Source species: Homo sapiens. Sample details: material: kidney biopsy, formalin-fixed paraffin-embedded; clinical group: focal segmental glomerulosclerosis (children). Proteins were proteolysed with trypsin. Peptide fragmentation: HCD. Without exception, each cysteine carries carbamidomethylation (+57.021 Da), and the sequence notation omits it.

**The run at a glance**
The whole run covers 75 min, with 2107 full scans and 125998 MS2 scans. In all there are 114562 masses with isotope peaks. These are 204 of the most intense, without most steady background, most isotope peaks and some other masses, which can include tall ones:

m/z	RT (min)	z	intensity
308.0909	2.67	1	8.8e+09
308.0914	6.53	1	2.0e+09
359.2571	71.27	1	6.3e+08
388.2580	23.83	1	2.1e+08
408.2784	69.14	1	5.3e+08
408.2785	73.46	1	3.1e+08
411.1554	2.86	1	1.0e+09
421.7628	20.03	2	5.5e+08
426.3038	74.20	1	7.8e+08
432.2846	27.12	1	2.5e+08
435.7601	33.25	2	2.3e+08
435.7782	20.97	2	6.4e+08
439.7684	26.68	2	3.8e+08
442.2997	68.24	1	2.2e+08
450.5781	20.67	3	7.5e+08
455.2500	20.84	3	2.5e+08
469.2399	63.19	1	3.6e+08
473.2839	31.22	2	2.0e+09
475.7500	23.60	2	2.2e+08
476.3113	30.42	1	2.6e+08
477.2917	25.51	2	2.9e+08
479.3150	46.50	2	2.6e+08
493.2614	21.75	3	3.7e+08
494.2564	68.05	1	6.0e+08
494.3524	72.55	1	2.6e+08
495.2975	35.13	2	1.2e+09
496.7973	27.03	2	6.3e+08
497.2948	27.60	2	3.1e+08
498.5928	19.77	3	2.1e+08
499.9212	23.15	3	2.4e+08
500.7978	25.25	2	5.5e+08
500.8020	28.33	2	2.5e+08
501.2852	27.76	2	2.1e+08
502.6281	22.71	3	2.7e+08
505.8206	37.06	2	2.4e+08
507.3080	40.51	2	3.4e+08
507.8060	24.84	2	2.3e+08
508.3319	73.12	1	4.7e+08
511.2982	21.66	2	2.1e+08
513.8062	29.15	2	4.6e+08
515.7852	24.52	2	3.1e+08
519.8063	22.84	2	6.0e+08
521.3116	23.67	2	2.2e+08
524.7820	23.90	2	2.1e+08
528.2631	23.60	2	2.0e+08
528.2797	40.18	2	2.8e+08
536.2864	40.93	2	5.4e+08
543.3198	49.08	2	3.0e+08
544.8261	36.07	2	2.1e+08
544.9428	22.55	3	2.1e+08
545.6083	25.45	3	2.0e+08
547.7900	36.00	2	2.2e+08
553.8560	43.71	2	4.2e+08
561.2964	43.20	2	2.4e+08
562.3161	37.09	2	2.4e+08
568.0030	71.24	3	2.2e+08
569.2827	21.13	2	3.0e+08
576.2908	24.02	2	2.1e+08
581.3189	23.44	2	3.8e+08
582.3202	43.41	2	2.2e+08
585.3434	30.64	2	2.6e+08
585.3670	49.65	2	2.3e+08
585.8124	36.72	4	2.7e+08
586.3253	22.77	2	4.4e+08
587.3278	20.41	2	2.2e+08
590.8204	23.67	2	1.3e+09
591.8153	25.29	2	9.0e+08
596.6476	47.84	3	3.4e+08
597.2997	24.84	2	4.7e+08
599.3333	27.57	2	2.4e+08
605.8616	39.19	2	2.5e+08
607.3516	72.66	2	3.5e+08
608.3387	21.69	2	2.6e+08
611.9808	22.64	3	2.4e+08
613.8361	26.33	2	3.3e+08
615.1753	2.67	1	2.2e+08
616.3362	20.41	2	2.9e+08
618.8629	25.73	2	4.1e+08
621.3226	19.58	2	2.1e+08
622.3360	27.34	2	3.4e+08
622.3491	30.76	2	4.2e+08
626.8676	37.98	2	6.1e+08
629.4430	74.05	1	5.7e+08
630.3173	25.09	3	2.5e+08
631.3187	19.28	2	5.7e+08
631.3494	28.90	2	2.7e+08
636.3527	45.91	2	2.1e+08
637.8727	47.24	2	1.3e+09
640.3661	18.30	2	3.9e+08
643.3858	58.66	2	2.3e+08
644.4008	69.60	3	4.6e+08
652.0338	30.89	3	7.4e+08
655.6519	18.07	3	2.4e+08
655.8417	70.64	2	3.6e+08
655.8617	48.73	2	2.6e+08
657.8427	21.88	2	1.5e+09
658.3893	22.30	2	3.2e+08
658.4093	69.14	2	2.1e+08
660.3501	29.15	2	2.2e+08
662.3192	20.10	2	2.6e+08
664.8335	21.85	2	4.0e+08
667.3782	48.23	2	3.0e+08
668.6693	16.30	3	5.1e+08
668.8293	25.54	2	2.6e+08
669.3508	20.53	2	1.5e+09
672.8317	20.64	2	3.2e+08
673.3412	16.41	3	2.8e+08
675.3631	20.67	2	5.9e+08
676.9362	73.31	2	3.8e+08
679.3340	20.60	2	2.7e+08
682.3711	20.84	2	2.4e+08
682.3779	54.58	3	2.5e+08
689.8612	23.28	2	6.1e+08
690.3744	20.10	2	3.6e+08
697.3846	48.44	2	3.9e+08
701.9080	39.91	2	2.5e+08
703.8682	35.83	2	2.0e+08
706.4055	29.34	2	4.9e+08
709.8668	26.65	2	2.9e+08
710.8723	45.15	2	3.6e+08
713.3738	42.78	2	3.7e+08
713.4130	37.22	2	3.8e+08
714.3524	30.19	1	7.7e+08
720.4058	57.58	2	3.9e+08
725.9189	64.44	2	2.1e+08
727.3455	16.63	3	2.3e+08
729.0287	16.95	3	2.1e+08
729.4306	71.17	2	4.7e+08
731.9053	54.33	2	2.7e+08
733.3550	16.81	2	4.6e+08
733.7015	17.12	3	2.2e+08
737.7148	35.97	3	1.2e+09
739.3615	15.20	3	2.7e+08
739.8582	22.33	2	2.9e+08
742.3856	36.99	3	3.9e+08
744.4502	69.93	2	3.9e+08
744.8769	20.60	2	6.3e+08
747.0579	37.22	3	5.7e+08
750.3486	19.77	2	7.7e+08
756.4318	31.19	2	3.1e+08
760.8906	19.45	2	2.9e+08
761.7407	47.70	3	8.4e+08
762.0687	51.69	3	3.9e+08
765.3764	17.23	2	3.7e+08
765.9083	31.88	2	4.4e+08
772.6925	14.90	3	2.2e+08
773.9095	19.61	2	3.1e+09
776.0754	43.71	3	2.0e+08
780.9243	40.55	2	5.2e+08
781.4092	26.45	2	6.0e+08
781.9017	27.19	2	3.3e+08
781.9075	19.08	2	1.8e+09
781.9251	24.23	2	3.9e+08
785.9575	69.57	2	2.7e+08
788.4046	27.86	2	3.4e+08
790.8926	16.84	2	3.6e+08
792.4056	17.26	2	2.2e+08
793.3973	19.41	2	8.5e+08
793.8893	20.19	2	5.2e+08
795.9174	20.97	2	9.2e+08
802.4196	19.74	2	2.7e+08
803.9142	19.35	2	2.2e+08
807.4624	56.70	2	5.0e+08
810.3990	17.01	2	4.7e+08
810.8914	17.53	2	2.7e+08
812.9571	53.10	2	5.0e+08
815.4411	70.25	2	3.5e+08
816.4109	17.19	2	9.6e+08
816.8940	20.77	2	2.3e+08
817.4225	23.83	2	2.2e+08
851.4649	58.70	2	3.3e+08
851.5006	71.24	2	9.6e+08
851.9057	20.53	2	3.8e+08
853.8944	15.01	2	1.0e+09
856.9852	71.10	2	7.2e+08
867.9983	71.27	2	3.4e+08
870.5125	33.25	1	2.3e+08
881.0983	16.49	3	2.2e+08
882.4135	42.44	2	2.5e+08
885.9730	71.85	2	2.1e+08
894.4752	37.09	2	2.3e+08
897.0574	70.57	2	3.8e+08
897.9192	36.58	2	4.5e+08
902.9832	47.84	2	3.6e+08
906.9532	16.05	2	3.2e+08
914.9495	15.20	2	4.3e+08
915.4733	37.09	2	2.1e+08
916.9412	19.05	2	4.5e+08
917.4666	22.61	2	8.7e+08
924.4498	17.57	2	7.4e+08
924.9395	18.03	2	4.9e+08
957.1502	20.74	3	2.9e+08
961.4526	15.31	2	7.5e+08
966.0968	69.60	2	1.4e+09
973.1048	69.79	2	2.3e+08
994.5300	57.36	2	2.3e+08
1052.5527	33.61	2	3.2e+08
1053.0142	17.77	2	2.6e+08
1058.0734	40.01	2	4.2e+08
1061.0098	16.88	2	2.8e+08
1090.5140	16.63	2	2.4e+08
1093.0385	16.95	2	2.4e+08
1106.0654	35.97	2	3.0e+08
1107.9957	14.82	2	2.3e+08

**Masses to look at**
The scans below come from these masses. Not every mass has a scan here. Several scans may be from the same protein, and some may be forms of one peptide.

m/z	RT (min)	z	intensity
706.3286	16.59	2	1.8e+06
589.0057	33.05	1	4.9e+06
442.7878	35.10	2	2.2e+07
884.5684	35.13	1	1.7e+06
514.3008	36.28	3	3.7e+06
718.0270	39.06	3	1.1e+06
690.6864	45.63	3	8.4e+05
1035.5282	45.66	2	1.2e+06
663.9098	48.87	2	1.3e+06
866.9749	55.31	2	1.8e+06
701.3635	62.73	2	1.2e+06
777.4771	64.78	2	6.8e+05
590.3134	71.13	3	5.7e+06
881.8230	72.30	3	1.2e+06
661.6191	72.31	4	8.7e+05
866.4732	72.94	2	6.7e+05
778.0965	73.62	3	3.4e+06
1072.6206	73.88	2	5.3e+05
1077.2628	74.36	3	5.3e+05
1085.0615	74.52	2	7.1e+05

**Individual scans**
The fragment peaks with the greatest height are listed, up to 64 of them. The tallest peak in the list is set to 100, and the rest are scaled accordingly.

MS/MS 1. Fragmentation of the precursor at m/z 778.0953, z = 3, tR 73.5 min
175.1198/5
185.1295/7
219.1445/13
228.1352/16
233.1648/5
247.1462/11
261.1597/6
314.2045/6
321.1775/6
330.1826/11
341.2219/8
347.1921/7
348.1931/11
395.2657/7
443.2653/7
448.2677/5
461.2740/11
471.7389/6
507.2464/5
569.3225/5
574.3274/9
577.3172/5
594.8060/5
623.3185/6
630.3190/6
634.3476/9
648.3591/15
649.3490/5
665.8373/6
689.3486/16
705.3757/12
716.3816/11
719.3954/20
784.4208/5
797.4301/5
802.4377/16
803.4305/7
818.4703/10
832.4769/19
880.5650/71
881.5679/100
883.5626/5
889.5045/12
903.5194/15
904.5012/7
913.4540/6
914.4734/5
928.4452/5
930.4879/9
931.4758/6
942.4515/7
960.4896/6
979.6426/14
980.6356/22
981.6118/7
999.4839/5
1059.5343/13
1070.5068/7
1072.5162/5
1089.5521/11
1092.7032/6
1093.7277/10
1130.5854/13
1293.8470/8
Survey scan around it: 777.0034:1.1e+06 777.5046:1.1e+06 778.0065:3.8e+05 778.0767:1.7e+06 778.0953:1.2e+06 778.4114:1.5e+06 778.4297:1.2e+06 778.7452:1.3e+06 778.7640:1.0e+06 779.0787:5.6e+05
Interpreted peaks:
* 321.1775 = y(3) +SSK
* 577.3172 = y(5) +E[Methyl]I
* 648.3591 = y(6) +A
* 719.3954 = y(7) +A
* 832.4769 = y(8) +L
* 903.5194 = y(9) +A
* 247.1462 = b(2) +VF
* 1059.5343 = b(9)
* 623.3185 = b(11)^2 +DA
* 797.4301 = b(7)-H2O
* 928.4452 = b(8)-H2O
Best hit: VFPDKEVMLDAALALAAE[Methyl]ISSK
Estimated probability: 0.20
Not ruled out: VFPDK[Methyl]EVMLDAALALAAEISSK (0.10); something else (0.70)
Protein: Delta(3,5)-Delta(2,4)-dienoyl-CoA isomerase, mitochondrial (ECH1, Q13011), if the peptide is right

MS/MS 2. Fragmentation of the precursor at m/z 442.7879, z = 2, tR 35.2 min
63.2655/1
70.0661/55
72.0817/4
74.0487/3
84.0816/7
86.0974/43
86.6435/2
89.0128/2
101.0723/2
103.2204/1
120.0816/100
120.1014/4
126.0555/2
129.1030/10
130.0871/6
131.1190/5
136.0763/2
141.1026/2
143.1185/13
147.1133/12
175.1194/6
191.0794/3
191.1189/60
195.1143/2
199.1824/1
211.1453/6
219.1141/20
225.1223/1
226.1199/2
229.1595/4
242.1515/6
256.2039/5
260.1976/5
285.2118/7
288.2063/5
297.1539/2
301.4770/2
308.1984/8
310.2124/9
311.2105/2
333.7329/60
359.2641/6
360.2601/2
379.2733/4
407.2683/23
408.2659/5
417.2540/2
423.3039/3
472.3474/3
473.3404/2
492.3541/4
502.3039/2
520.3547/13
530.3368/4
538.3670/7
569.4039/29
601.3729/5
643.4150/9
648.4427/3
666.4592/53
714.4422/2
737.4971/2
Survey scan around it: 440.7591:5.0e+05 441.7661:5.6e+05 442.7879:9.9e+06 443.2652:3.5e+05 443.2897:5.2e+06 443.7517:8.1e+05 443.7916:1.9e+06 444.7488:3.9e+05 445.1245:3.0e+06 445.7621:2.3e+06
Interpreted peaks:
* 147.1133 = y(1) +K
* 260.1976 = y(2) +I
* 359.2641 = y(3) +V
* 472.3474 = y(4) +L
* 569.4039 = y(5) +P
* 666.4592 = y(6) +P
* 333.7329 = y(6)^2
* 737.4971 = y(7) +A
* 219.1141 = b(2) +FA
* 129.1030 = y(1)-H2O
* 130.0871 = y(1)-NH3
* 191.1189 = a(2)
* 195.1143 = PP internal
* 211.1453 = PL internal
* 308.1984 = PPL internal
* 310.2124 = PLV internal
* 407.2683 = PPLV internal
* 520.3547 = PPLVI internal
* 70.0661 = Imm-P
* 72.0817 = Imm-V
* 84.0816 = Imm-K-NH3
* 86.0974 = Imm-L/I
* 120.0816 = Imm-F
Best hit: FAPPLVIK
Estimated probability: 0.99
Protein: Ornithine aminotransferase, mitochondrial (OAT, P04181)

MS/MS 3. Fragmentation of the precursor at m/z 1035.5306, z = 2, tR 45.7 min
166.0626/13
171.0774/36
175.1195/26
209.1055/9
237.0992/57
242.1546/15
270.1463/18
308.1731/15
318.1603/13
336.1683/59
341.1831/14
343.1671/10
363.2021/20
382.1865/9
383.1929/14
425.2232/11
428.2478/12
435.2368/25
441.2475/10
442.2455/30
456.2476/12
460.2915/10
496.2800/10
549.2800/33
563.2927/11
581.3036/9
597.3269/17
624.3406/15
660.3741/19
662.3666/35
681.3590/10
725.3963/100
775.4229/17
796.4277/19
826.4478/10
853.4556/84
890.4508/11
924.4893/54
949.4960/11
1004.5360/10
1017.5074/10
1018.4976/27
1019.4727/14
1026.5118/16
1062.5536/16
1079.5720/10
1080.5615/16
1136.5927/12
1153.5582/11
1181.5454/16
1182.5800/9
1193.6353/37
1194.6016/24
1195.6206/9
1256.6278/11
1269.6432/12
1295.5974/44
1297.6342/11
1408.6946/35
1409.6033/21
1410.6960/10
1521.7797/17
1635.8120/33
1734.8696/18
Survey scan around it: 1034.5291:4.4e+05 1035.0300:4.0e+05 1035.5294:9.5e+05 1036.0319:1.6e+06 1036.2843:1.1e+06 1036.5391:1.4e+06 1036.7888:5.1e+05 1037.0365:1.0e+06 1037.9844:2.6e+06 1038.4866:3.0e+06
Interpreted peaks:
* 175.1195 = y(1) +R
* 460.2915 = y(4) +LAT
* 660.3741 = y(6) +AE
* 1018.4976 = y(9) +QDD
* 1181.5454 = y(10) +Y
* 1295.5974 = y(11) +N
* 1408.6946 = y(12) +I
* 1521.7797 = y(13) +L
* 1635.8120 = y(14) +N
* 1734.8696 = y(15) +V
* 166.0626 = b(1) +[Formyl]-H
* 237.0992 = b(2) +A
* 336.1683 = b(3) +V
* 435.2368 = b(4) +V
* 549.2800 = b(5) +N
* 662.3666 = b(6) +L
* 1410.6960 = b(12)
* 318.1603 = b(3)-H2O
* 209.1055 = a(2)
* 308.1731 = a(3)
* 1026.5118 = prec-H2O^2
Best hit: [Formyl]-HAVVNLINYQDDAELATR
Estimated probability: 0.90
Protein: Catenin beta-1 (CTNNB1, P35222)

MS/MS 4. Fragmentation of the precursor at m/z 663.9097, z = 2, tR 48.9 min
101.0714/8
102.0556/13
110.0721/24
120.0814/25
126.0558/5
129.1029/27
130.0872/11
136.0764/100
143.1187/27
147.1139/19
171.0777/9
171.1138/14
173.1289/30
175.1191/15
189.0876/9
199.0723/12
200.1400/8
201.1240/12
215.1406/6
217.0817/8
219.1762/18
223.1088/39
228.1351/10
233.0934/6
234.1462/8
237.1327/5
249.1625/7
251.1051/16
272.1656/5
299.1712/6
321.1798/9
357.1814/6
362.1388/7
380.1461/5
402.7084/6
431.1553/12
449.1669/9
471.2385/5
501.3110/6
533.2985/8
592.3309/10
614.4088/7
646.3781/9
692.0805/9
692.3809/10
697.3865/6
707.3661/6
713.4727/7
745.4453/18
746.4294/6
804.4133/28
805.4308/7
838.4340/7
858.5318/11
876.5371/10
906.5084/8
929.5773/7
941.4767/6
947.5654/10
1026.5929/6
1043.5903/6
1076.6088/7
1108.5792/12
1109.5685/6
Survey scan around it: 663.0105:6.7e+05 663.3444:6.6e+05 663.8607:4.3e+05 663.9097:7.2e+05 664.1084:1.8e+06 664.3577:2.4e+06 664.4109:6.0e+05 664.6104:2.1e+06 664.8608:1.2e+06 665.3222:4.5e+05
Interpreted peaks:
* 147.1139 = y(1) +K
* 533.2985 = y(4) +K[Formyl]ET
* 646.3781 = y(5) +I
* 745.4453 = y(6) +V
* 858.5318 = y(7) +I
* 929.5773 = y(8) +A
* 1043.5903 = y(9) +N
* 171.1138 = b(2) +GL
* 129.1029 = y(1)-H2O
* 130.0872 = y(1)-NH3
* 1026.5929 = y(9)-NH3
* 143.1187 = a(2)
* 102.0556 = Imm-E
Best hit: GLLNAIVIK[Formyl]ETK
Estimated probability: 0.85
Not ruled out: something else (0.15)
Protein: Ornithine aminotransferase, mitochondrial (OAT, P04181)

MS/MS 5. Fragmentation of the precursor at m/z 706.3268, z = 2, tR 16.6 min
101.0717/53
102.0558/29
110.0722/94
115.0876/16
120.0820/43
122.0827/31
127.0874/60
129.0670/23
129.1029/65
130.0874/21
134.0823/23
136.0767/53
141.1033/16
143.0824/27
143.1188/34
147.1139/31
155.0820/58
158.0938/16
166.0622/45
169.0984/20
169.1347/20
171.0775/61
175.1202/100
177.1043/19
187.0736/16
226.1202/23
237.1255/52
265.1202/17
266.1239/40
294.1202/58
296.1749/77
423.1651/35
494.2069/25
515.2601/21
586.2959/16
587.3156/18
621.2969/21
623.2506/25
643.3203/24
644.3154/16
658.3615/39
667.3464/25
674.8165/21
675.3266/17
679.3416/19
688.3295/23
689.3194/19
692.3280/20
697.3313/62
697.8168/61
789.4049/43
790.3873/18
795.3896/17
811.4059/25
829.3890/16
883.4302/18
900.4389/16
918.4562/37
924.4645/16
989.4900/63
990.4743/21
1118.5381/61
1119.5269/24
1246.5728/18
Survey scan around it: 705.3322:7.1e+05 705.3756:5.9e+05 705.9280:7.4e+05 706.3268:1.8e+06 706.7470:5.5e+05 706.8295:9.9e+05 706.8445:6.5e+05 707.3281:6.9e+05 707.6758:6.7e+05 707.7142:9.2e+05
Interpreted peaks:
* 175.1202 = y(1) +R
* 587.3156 = y(5)
* 658.3615 = y(6) +A
* 789.4049 = y(7) +M
* 918.4562 = y(8) +E
* 989.4900 = y(9) +A
* 1118.5381 = y(10) +E
* 1246.5728 = y(11) +Q
* 166.0622 = b(1) +[Formyl]-H
* 294.1202 = b(2) +Q
* 423.1651 = b(3) +E
* 494.2069 = b(4) +A
* 623.2506 = b(5) +E
* 158.0938 = y(1)-NH3
* 900.4389 = y(8)-H2O
* 266.1239 = a(2)
* 697.3313 = prec-H2O^2
* 697.8168 = prec-NH3^2
* 101.0717 = Imm-Q
* 102.0558 = Imm-E
* 110.0722 = Imm-H
Best hit: [Formyl]-HQEAEMAQNAVR
Estimated probability: 0.90
Protein: Catenin beta-1 (CTNNB1, P35222)

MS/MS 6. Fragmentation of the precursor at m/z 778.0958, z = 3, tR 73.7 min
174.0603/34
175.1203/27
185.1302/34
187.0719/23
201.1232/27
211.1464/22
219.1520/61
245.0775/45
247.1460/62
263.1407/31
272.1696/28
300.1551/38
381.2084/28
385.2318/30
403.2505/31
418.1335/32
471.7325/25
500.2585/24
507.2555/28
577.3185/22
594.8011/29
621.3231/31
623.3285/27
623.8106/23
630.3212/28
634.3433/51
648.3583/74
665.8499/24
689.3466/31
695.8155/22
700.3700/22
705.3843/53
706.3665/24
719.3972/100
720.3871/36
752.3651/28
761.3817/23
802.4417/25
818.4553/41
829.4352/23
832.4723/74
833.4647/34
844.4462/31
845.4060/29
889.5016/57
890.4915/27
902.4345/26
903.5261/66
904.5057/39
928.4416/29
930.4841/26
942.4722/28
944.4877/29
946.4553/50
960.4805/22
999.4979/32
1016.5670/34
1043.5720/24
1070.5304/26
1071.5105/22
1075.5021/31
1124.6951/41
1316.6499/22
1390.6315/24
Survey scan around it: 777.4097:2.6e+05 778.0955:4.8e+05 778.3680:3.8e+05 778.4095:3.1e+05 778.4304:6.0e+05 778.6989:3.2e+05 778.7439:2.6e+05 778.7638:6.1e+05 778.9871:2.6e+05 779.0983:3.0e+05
Interpreted peaks: none made
Best hit: no confident match

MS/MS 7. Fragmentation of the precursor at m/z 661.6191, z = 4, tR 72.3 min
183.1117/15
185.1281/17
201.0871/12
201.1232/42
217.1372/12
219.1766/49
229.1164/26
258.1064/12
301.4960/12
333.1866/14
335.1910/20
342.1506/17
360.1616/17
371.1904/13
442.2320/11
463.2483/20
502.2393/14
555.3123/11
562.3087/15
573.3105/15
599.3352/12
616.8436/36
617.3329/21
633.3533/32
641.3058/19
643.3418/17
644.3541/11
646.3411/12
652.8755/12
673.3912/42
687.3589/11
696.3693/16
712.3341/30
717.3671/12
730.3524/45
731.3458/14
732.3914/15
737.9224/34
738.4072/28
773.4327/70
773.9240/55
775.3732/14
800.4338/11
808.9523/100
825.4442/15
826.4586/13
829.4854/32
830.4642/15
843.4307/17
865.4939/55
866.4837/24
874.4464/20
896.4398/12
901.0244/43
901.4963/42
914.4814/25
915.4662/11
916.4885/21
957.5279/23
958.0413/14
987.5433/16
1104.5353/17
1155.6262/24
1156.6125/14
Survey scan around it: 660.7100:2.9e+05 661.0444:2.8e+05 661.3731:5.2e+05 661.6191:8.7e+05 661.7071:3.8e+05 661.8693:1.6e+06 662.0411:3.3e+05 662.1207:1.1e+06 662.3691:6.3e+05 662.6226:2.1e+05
Interpreted peaks:
* 335.1910 = y(3) +STK
* 463.2483 = y(4) +Q
* 562.3087 = y(5) +V
* 633.3533 = y(6) +A
* 829.4854 = y(8) +PV
* 616.8436 = y(12)^2
* 673.3912 = y(13)^2 +I
* 737.9224 = y(14)^2 +E
* 773.4327 = y(15)^2 +A
* 808.9523 = y(16)^2 +A
* 865.4939 = y(17)^2 +L
* 901.0244 = y(18)^2 +A
* 229.1164 = b(2) +EV
* 360.1616 = b(3) +M
* 730.3524 = b(7)
* 843.4307 = b(8) +L
* 914.4814 = b(9) +A
* 800.4338 = y(16)-NH3^2
* 342.1506 = b(3)-H2O
* 641.3058 = b(6)-H2O
* 712.3341 = b(7)-H2O
* 896.4398 = b(9)-H2O
* 201.1232 = a(2)
* 185.1281 = AL internal
* 201.0871 = AE internal
Best hit: EVMLDAALALAAEISSK[Methyl]SPVAVQSTK
Estimated probability: 0.85
Not ruled out: something else (0.15)
Protein: Delta(3,5)-Delta(2,4)-dienoyl-CoA isomerase, mitochondrial (ECH1, Q13011)

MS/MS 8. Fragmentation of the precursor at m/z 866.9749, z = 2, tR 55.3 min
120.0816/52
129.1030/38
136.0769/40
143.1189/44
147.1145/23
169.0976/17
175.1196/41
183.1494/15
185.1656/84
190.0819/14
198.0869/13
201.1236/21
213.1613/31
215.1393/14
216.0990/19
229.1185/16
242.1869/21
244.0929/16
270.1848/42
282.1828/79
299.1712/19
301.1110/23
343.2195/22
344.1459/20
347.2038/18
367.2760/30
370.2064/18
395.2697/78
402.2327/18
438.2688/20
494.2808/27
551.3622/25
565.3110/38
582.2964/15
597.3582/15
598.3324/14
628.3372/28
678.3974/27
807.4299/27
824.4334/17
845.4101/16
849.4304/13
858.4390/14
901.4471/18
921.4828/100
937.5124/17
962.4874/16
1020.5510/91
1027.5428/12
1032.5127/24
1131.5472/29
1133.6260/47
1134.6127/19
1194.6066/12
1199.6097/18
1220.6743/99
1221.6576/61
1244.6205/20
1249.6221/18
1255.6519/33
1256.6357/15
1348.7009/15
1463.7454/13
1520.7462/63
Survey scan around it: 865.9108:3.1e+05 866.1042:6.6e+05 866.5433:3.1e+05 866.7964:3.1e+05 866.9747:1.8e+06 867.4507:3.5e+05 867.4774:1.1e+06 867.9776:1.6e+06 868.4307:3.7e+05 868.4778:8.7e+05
Interpreted peaks:
* 175.1196 = y(1) +R
* 347.2038 = y(3) +TA
* 494.2808 = y(4) +F
* 565.3110 = y(5) +A
* 678.3974 = y(6) +L
* 807.4299 = y(7) +E
* 921.4828 = y(8) +N
* 1020.5510 = y(9) +V
* 1133.6260 = y(10) +L
* 1220.6743 = y(11) +S
* 1348.7009 = y(12) +Q
* 1463.7454 = y(13) +N[Deamidated]
* 1520.7462 = y(14) +G
* 213.1613 = b(2) +VI
* 270.1848 = b(3) +G
* 582.2964 = b(6)-H2O
* 1221.6576 = b(12)-H2O
* 185.1656 = a(2)
* 242.1869 = a(3)
* 858.4390 = prec-NH3^2
* 198.0869 = QS-H2O internal
* 201.1236 = SL internal
* 216.0990 = QS internal
* 244.0929 = N[Deamidated]Q internal
* 120.0816 = Imm-F
Best hit: VIGN[Deamidated]QSLVNELAFTAR
Estimated probability: 0.90
Not ruled out: VIGNQ[Deamidated]SLVNELAFTAR (0.10)
Protein: Delta(3,5)-Delta(2,4)-dienoyl-CoA isomerase, mitochondrial (ECH1, Q13011)

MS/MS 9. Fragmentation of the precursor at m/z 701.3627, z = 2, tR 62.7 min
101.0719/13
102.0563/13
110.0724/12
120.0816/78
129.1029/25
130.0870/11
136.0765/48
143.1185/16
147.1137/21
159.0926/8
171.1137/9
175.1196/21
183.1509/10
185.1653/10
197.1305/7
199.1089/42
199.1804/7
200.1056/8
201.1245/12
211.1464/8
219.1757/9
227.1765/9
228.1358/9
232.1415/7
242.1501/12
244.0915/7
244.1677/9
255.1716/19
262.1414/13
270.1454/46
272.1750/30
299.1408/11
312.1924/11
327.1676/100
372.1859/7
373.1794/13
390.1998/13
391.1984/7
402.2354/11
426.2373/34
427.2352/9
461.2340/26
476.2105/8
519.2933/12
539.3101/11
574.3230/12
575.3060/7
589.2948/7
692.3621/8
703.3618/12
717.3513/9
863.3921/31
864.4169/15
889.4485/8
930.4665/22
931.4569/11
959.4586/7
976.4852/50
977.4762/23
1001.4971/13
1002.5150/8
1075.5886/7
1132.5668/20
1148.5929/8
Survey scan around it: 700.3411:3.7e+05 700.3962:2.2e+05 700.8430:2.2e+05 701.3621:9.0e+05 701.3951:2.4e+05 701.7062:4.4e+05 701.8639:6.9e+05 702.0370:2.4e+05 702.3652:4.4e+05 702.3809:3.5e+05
Interpreted peaks:
* 147.1137 = y(1) +K
* 262.1414 = y(2) +D
* 390.1998 = y(3) +Q
* 461.2340 = y(4) +A
* 574.3230 = y(5) +L
* 703.3618 = y(6) +E
* 863.3921 = y(7) +C
* 976.4852 = y(8) +L
* 1132.5668 = y(10) +GV
* 199.1089 = b(2) +[Formyl]-VA
* 270.1454 = b(3) +A
* 327.1676 = b(4) +G
* 426.2373 = b(5) +V
* 129.1029 = y(1)-H2O
* 130.0870 = y(1)-NH3
* 372.1859 = y(3)-H2O
* 959.4586 = y(8)-NH3
* 171.1137 = a(2)
* 242.1501 = a(3)
* 692.3621 = prec-H2O^2
* 200.1056 = AQ internal
* 228.1358 = AGV internal
* 244.0915 = QD internal
* 101.0719 = Imm-Q
* 102.0563 = Imm-E
Best hit: [Formyl]-VAAGVLCELAQDK
Estimated probability: 0.90
Protein: Catenin beta-1 (CTNNB1, P35222) (or a close relative)

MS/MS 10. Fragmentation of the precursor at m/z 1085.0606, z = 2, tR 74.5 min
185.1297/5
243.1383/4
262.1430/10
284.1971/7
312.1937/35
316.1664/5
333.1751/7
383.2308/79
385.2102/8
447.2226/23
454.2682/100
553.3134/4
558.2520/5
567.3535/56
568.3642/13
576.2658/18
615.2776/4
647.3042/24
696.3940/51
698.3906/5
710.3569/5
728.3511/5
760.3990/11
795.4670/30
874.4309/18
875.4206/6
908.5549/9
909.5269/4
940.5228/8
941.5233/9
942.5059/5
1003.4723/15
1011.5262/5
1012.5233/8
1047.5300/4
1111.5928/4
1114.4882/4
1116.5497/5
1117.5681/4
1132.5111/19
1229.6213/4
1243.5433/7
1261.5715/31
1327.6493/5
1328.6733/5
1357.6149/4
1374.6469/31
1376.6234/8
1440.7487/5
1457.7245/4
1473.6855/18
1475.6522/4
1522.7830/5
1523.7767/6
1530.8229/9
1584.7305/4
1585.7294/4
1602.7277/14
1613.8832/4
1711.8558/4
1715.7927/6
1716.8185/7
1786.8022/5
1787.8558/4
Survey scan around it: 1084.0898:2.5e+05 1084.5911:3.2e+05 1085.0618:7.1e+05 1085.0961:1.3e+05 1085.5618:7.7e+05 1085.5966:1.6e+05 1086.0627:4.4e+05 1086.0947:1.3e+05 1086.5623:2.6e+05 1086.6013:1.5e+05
Interpreted peaks:
* 262.1430 = y(2) +DK
* 333.1751 = y(3) +A
* 447.2226 = y(4) +N
* 576.2658 = y(5) +E
* 647.3042 = y(6) +A
* 874.4309 = y(8) +NL
* 1003.4723 = y(9) +E
* 1132.5111 = y(10) +E
* 1261.5715 = y(11) +E
* 1374.6469 = y(12) +L
* 312.1937 = b(3) +[Formyl]-VAI
* 383.2308 = b(4) +A
* 454.2682 = b(5) +A
* 567.3535 = b(6) +L
* 696.3940 = b(7) +E
* 795.4670 = b(8) +V
* 908.5549 = b(9) +L
* 558.2520 = y(5)-H2O
* 1243.5433 = y(11)-H2O
* 1357.6149 = y(12)-NH3
* 728.3511 = y(13)-H2O^2
* 1584.7305 = y(14)-H2O
* 1585.7294 = y(14)-NH3
* 1012.5233 = y(19)-H2O^2
* 284.1971 = a(3)
* 185.1297 = AI internal
* 385.2102 = AALE internal
Best hit: [Formyl]-VAIAALEVLEEENLAENADK
Estimated probability: 0.90
Protein: Ornithine aminotransferase, mitochondrial (OAT, P04181)

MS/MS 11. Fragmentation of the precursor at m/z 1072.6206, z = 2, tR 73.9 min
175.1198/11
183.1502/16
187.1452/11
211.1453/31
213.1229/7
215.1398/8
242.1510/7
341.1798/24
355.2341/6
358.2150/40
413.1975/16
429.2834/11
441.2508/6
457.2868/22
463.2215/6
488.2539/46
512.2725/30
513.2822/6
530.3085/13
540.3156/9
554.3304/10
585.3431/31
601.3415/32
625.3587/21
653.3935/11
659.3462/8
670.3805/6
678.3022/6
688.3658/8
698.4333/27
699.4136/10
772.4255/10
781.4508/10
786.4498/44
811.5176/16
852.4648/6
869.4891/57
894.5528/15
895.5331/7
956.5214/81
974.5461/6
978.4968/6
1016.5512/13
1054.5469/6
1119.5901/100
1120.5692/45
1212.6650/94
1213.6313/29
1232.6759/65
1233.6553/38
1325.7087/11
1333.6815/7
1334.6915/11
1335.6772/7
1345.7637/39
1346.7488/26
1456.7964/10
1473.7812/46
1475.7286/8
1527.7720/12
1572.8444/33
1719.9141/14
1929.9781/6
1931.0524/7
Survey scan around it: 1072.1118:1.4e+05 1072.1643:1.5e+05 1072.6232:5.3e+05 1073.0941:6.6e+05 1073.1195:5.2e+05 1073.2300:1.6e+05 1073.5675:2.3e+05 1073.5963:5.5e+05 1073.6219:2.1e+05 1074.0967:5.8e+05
Interpreted peaks:
* 175.1198 = y(1) +R
* 530.3085 = y(4) +NIQ
* 659.3462 = y(5) +E
* 772.4255 = y(6) +I
* 869.4891 = y(7) +P
* 956.5214 = y(8) +S
* 1119.5901 = y(9) +Y
* 1232.6759 = y(10) +L
* 1345.7637 = y(11) +L
* 1473.7812 = y(12) +Q
* 1572.8444 = y(13) +V
* 1719.9141 = y(14) +F
* 215.1398 = b(2) +TI
* 513.2822 = y(4)-NH3
* 852.4648 = y(7)-NH3
* 1456.7964 = y(12)-NH3
* 554.3304 = b(5)-H2O
* 653.3935 = b(6)-H2O
* 781.4508 = b(7)-H2O
* 894.5528 = b(8)-H2O
* 895.5331 = b(8)-NH3
* 187.1452 = a(2)
* 183.1502 = IP-CO internal
* 211.1453 = IP internal
* 242.1510 = QL internal
* 355.2341 = QLL internal
* 358.2150 = PLF internal
* 457.2868 = PLFV internal
* 585.3431 = PLFVQ internal
Best hit: TIPLFVQLLYSPIENIQR
Estimated probability: 0.99
Protein: Catenin beta-1 (CTNNB1, P35222)

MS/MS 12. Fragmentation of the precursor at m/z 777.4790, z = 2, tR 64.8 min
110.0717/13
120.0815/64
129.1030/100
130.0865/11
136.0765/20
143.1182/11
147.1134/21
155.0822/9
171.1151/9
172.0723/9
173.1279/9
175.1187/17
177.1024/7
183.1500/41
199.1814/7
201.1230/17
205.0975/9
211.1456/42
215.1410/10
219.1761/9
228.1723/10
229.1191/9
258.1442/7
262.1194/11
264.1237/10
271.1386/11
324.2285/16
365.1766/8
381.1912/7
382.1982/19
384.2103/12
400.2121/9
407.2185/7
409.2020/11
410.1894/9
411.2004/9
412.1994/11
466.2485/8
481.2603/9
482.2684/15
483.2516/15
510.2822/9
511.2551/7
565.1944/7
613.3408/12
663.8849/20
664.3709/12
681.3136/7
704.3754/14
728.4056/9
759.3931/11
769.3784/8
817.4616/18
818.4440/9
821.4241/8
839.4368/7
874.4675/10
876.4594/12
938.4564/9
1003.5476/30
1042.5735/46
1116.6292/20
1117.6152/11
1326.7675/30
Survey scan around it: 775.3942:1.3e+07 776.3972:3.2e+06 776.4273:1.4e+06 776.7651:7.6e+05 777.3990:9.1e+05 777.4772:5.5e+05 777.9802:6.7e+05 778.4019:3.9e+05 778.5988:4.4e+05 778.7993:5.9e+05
Interpreted peaks:
* 147.1134 = y(1) +K
* 704.3754 = y(6)
* 817.4616 = y(7) +I
* 1003.5476 = y(8) +W
* 1116.6292 = y(9) +I
* 1326.7675 = y(11) +PL
* 663.8849 = y(11)^2
* 228.1723 = b(2) +VK
* 129.1030 = y(1)-H2O
* 130.0865 = y(1)-NH3
* 258.1442 = y(2)-H2O
* 211.1456 = b(2)-NH3
* 324.2285 = PLI internal
Best hit: VKPLIWIESVIEK
Estimated probability: 0.99
Protein: AP-1 complex subunit mu-1 (AP1M1, Q9BXS5) (or a close relative)

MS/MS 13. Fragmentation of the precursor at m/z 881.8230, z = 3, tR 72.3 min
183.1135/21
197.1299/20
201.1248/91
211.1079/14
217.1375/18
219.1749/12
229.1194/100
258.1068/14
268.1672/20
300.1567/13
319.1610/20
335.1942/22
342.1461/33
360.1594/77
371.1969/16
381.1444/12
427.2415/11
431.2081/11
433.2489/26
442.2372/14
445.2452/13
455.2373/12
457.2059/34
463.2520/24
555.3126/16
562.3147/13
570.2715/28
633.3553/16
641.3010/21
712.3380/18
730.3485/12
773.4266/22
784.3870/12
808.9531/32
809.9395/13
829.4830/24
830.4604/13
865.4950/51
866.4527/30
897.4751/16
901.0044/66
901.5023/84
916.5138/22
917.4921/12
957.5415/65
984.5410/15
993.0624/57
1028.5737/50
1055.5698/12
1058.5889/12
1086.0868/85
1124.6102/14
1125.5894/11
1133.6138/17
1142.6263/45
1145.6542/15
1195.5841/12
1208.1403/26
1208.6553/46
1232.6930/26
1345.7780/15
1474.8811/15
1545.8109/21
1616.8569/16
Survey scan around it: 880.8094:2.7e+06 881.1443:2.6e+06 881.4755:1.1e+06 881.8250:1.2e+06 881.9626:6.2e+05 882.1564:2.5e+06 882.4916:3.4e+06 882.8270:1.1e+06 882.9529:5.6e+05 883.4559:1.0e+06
The same neutral mass as scan 7, at another charge and at about the same time. Shared peaks include scan 7's y(4), y(5), y(6), y(8), y(15)^2, y(16)^2, y(17)^2 and y(18)^2.
Interpreted peaks:
* 335.1942 = y(3) +STK
* 463.2520 = y(4) +Q
* 562.3147 = y(5) +V
* 633.3553 = y(6) +A
* 829.4830 = y(8) +PV
* 916.5138 = y(9) +S
* 1145.6542 = y(11) +SK[Methyl]
* 1232.6930 = y(12) +S
* 1345.7780 = y(13) +I
* 773.4266 = y(15)^2 +AE
* 1616.8569 = y(16) +A
* 808.9531 = y(16)^2
* 865.4950 = y(17)^2 +L
* 901.0044 = y(18)^2 +A
* 957.5415 = y(19)^2 +L
* 993.0624 = y(20)^2 +A
* 1028.5737 = y(21)^2 +A
* 1086.0868 = y(22)^2 +D
* 1142.6263 = y(23)^2 +L
* 1208.1403 = y(24)^2 +M
* 229.1194 = b(2) +EV
* 360.1594 = b(3) +M
* 730.3485 = b(7)
* 445.2452 = y(4)-H2O
* 984.5410 = y(20)-NH3^2
* 1133.6138 = y(23)-H2O^2
* 211.1079 = b(2)-H2O
* 342.1461 = b(3)-H2O
* 455.2373 = b(4)-H2O
* 641.3010 = b(6)-H2O
* 712.3380 = b(7)-H2O
* 201.1248 = a(2)
* 197.1299 = PV internal
* 258.1068 = DAA internal
* 268.1672 = PVA internal
* 300.1567 = LDA internal
* 901.5023 = y(18)^2 iso1
Best hit: EVMLDAALALAAEISSK[Methyl]SPVAVQSTK
Estimated probability: 0.90
Protein: Delta(3,5)-Delta(2,4)-dienoyl-CoA isomerase, mitochondrial (ECH1, Q13011)

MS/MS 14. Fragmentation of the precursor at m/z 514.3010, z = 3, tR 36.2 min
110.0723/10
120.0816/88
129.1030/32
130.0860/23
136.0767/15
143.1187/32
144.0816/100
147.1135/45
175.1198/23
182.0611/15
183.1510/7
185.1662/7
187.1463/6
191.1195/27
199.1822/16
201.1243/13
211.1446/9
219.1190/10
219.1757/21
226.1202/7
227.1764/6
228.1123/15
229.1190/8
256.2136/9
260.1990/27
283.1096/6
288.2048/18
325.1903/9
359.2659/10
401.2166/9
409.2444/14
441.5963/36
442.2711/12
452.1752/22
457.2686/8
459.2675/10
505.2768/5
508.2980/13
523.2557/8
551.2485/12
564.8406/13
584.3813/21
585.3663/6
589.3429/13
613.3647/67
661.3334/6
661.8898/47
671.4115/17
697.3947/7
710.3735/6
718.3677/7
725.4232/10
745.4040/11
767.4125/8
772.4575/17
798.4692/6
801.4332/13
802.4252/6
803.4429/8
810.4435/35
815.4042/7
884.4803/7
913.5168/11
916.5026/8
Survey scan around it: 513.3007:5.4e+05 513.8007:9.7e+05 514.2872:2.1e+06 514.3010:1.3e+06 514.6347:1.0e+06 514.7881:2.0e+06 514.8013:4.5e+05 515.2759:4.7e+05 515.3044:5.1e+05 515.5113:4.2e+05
Interpreted peaks:
* 175.1198 = y(1) +R
* 288.2048 = y(2) +L
* 803.4429 = y(6)
* 916.5026 = y(7) +I
* 508.2980 = y(8)^2 +V
* 564.8406 = y(9)^2 +L
* 613.3647 = y(10)^2 +P
* 409.2444 = y(10)^3
* 661.8898 = y(11)^2 +P
* 441.5963 = y(11)^3
* 697.3947 = y(12)^2 +A
* 191.1195 = a(2)
* 120.0816 = Imm-F
Best hit: FAPPLVIK[Methyl]EDELR
Estimated probability: 0.45
Not ruled out: FAPPLVIKE[Methyl]DELR (0.15); FAPPLVIKEDE[Methyl]LR (0.15); FAPPLVIKED[Methyl]ELR (0.10)
Protein: Ornithine aminotransferase, mitochondrial (OAT, P04181)

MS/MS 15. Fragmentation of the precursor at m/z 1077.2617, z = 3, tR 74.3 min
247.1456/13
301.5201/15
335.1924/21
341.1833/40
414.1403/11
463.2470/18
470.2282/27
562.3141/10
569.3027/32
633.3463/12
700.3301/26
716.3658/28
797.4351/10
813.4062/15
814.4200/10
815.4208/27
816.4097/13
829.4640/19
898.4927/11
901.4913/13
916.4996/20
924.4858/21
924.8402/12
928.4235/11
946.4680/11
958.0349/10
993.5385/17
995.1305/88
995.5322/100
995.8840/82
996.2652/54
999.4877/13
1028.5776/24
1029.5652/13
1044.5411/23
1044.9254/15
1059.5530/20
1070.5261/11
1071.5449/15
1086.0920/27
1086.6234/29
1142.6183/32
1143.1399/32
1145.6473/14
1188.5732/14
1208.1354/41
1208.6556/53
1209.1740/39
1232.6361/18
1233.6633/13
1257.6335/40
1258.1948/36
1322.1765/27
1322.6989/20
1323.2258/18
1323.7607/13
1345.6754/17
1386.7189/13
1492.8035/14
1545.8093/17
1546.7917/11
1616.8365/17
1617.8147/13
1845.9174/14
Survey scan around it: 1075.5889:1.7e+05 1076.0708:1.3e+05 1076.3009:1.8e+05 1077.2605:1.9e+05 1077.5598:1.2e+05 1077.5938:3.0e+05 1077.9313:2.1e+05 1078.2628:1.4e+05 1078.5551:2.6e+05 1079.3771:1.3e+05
Interpreted peaks:
* 335.1924 = y(3) +STK
* 463.2470 = y(4) +Q
* 562.3141 = y(5) +V
* 633.3463 = y(6) +A
* 829.4640 = y(8) +PV
* 916.4996 = y(9) +S
* 1145.6473 = y(11) +SK[Methyl]
* 1545.8093 = y(15)
* 1028.5776 = y(21)^2
* 1086.0920 = y(22)^2 +D
* 1142.6183 = y(23)^2 +L
* 1208.1354 = y(24)^2 +M
* 247.1456 = b(2) +VF
* 716.3658 = b(6)
* 815.4208 = b(7) +V
* 946.4680 = b(8) +M
* 1059.5530 = b(9) +L
* 898.4927 = y(9)-H2O
* 569.3027 = b(5)-H2O
* 797.4351 = b(7)-H2O
* 700.3301 = PDKEVM internal
Best hit: VFPDKEVMLDAALALAAEISSK[Methyl]SPVAVQSTK
Estimated probability: 0.35
Not ruled out: something else (0.65)
Protein: Delta(3,5)-Delta(2,4)-dienoyl-CoA isomerase, mitochondrial (ECH1, Q13011), if the peptide is right

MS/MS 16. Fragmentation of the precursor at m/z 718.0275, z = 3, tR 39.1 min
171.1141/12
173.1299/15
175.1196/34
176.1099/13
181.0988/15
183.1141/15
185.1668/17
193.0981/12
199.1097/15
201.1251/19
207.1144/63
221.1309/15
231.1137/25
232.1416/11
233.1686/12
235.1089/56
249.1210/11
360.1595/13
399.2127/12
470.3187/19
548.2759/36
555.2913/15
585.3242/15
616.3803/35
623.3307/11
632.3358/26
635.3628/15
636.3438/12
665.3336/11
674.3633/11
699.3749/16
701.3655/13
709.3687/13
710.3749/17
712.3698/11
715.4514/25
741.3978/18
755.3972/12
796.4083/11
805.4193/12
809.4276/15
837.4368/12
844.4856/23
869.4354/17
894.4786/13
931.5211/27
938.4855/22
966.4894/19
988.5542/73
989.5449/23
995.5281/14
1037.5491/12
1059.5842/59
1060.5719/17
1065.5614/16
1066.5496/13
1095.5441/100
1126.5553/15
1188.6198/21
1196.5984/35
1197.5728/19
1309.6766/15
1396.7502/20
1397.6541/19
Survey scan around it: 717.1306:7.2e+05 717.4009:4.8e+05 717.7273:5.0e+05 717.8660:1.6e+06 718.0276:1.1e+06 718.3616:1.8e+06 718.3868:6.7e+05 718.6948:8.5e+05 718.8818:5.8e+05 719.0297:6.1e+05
Interpreted peaks:
* 175.1196 = y(1) +R
* 399.2127 = y(3) +SH
* 555.2913 = y(4) +K[Formyl]
* 741.3978 = y(5) +W
* 869.4354 = y(6) +Q
* 1095.5441 = y(8) +PE
* 548.2759 = y(8)^2
* 1196.5984 = y(9) +T
* 1309.6766 = y(10) +L
* 755.3972 = y(12)^2 +LS
* 235.1089 = b(2) +YA
* 938.4855 = b(9)-H2O
* 207.1144 = a(2)
Best hit: YAASSYLSLTPEQWK[Formyl]SHR
Estimated probability: 0.85
Not ruled out: something else (0.15)
Protein: Immunoglobulin lambda constant 2 (IGLC2, P0DOY2) (or a close relative)

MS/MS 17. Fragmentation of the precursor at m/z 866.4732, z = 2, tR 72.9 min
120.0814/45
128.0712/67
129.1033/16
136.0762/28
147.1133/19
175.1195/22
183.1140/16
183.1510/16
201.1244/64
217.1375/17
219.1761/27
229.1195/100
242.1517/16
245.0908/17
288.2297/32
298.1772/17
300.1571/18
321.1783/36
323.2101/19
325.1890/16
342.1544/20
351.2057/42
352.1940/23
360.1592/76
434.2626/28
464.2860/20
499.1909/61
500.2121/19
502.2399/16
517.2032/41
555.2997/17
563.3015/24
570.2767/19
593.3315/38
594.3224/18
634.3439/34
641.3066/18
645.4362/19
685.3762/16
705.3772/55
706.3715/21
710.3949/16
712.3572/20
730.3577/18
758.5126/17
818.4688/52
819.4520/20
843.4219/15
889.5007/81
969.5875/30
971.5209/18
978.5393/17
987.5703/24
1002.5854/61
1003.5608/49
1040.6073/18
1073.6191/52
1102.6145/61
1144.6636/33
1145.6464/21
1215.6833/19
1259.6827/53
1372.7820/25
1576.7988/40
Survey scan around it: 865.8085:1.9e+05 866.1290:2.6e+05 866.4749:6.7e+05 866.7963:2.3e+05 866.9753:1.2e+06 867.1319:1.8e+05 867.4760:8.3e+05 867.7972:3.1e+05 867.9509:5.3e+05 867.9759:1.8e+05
Compared with scan 13, this peptide measures about 911.52 Da lighter. Recurring here: scan 13's b(2), b(3) and b(7). Shifted by that mass: that scan's y(12) to 321.1783 (y(3) here), y(13) to 434.2626 (y(4) here).
Interpreted peaks:
* 147.1133 = y(1) +K
* 321.1783 = y(3) +SS
* 434.2626 = y(4) +I
* 563.3015 = y(5) +E
* 634.3439 = y(6) +A
* 705.3772 = y(7) +A
* 818.4688 = y(8) +L
* 889.5007 = y(9) +A
* 1002.5854 = y(10) +L
* 1073.6191 = y(11) +A
* 1144.6636 = y(12) +A
* 1259.6827 = y(13) +D
* 1372.7820 = y(14) +L
* 229.1195 = b(2) +EV
* 360.1592 = b(3) +M
* 730.3577 = b(7)
* 843.4219 = b(8) +L
* 129.1033 = y(1)-H2O
* 342.1544 = b(3)-H2O
* 641.3066 = b(6)-H2O
* 201.1244 = a(2)
* 300.1571 = LDA internal
Best hit: EVMLDAALALAAEISSK
Estimated probability: 0.99
Protein: Delta(3,5)-Delta(2,4)-dienoyl-CoA isomerase, mitochondrial (ECH1, Q13011)

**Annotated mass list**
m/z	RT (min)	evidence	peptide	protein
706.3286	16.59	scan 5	[Formyl]-HQEAEMAQNAVR	CTNNB1
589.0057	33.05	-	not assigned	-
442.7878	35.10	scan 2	FAPPLVIK	OAT
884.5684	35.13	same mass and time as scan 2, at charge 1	FAPPLVIK	OAT
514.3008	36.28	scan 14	FAPPLVIK[Methyl]EDELR (site uncertain)	OAT
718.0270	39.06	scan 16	YAASSYLSLTPEQWK[Formyl]SHR	IGLC2 (or a close relative)
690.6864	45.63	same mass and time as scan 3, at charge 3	[Formyl]-HAVVNLINYQDDAELATR	CTNNB1
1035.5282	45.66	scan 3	[Formyl]-HAVVNLINYQDDAELATR	CTNNB1
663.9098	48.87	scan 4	GLLNAIVIK[Formyl]ETK	OAT
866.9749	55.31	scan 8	VIGN[Deamidated]QSLVNELAFTAR (site uncertain)	ECH1
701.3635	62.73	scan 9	[Formyl]-VAAGVLCELAQDK	CTNNB1 (or a close relative)
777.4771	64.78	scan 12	VKPLIWIESVIEK	AP1M1 (or a close relative)
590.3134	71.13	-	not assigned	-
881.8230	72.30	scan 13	EVMLDAALALAAEISSK[Methyl]SPVAVQSTK	ECH1
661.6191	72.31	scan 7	EVMLDAALALAAEISSK[Methyl]SPVAVQSTK	ECH1
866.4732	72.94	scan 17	EVMLDAALALAAEISSK	ECH1
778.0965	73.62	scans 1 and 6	VFPDKEVMLDAALALAAE[Methyl]ISSK (only a guess)	ECH1, if the peptide is right
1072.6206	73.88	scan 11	TIPLFVQLLYSPIENIQR	CTNNB1
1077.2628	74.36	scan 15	VFPDKEVMLDAALALAAEISSK[Methyl]SPVAVQSTK (only a guess)	ECH1, if the peptide is right
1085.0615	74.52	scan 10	[Formyl]-VAIAALEVLEEENLAENADK	OAT

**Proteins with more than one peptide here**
- Scans 2, 4, 10 and 14: 4 peptides of Ornithine aminotransferase, mitochondrial (OAT, P04181). These scans cover residues 332-351, 375-386 and 414-426 of its 439 residues.
- Scans 3, 5, 9 and 11: 4 peptides of Catenin beta-1 (CTNNB1, P35222). These scans cover residues 134-151, 475-486 and 595-625 of its 781 residues. 1 of the peptides could also come from a close relative.
- Scans 7, 8, 13 and 17: 3 peptides of Delta(3,5)-Delta(2,4)-dienoyl-CoA isomerase, mitochondrial (ECH1, Q13011). These scans cover residues 215-230 and 251-276 of its 328 residues. Scans 1 and 15 may belong here too.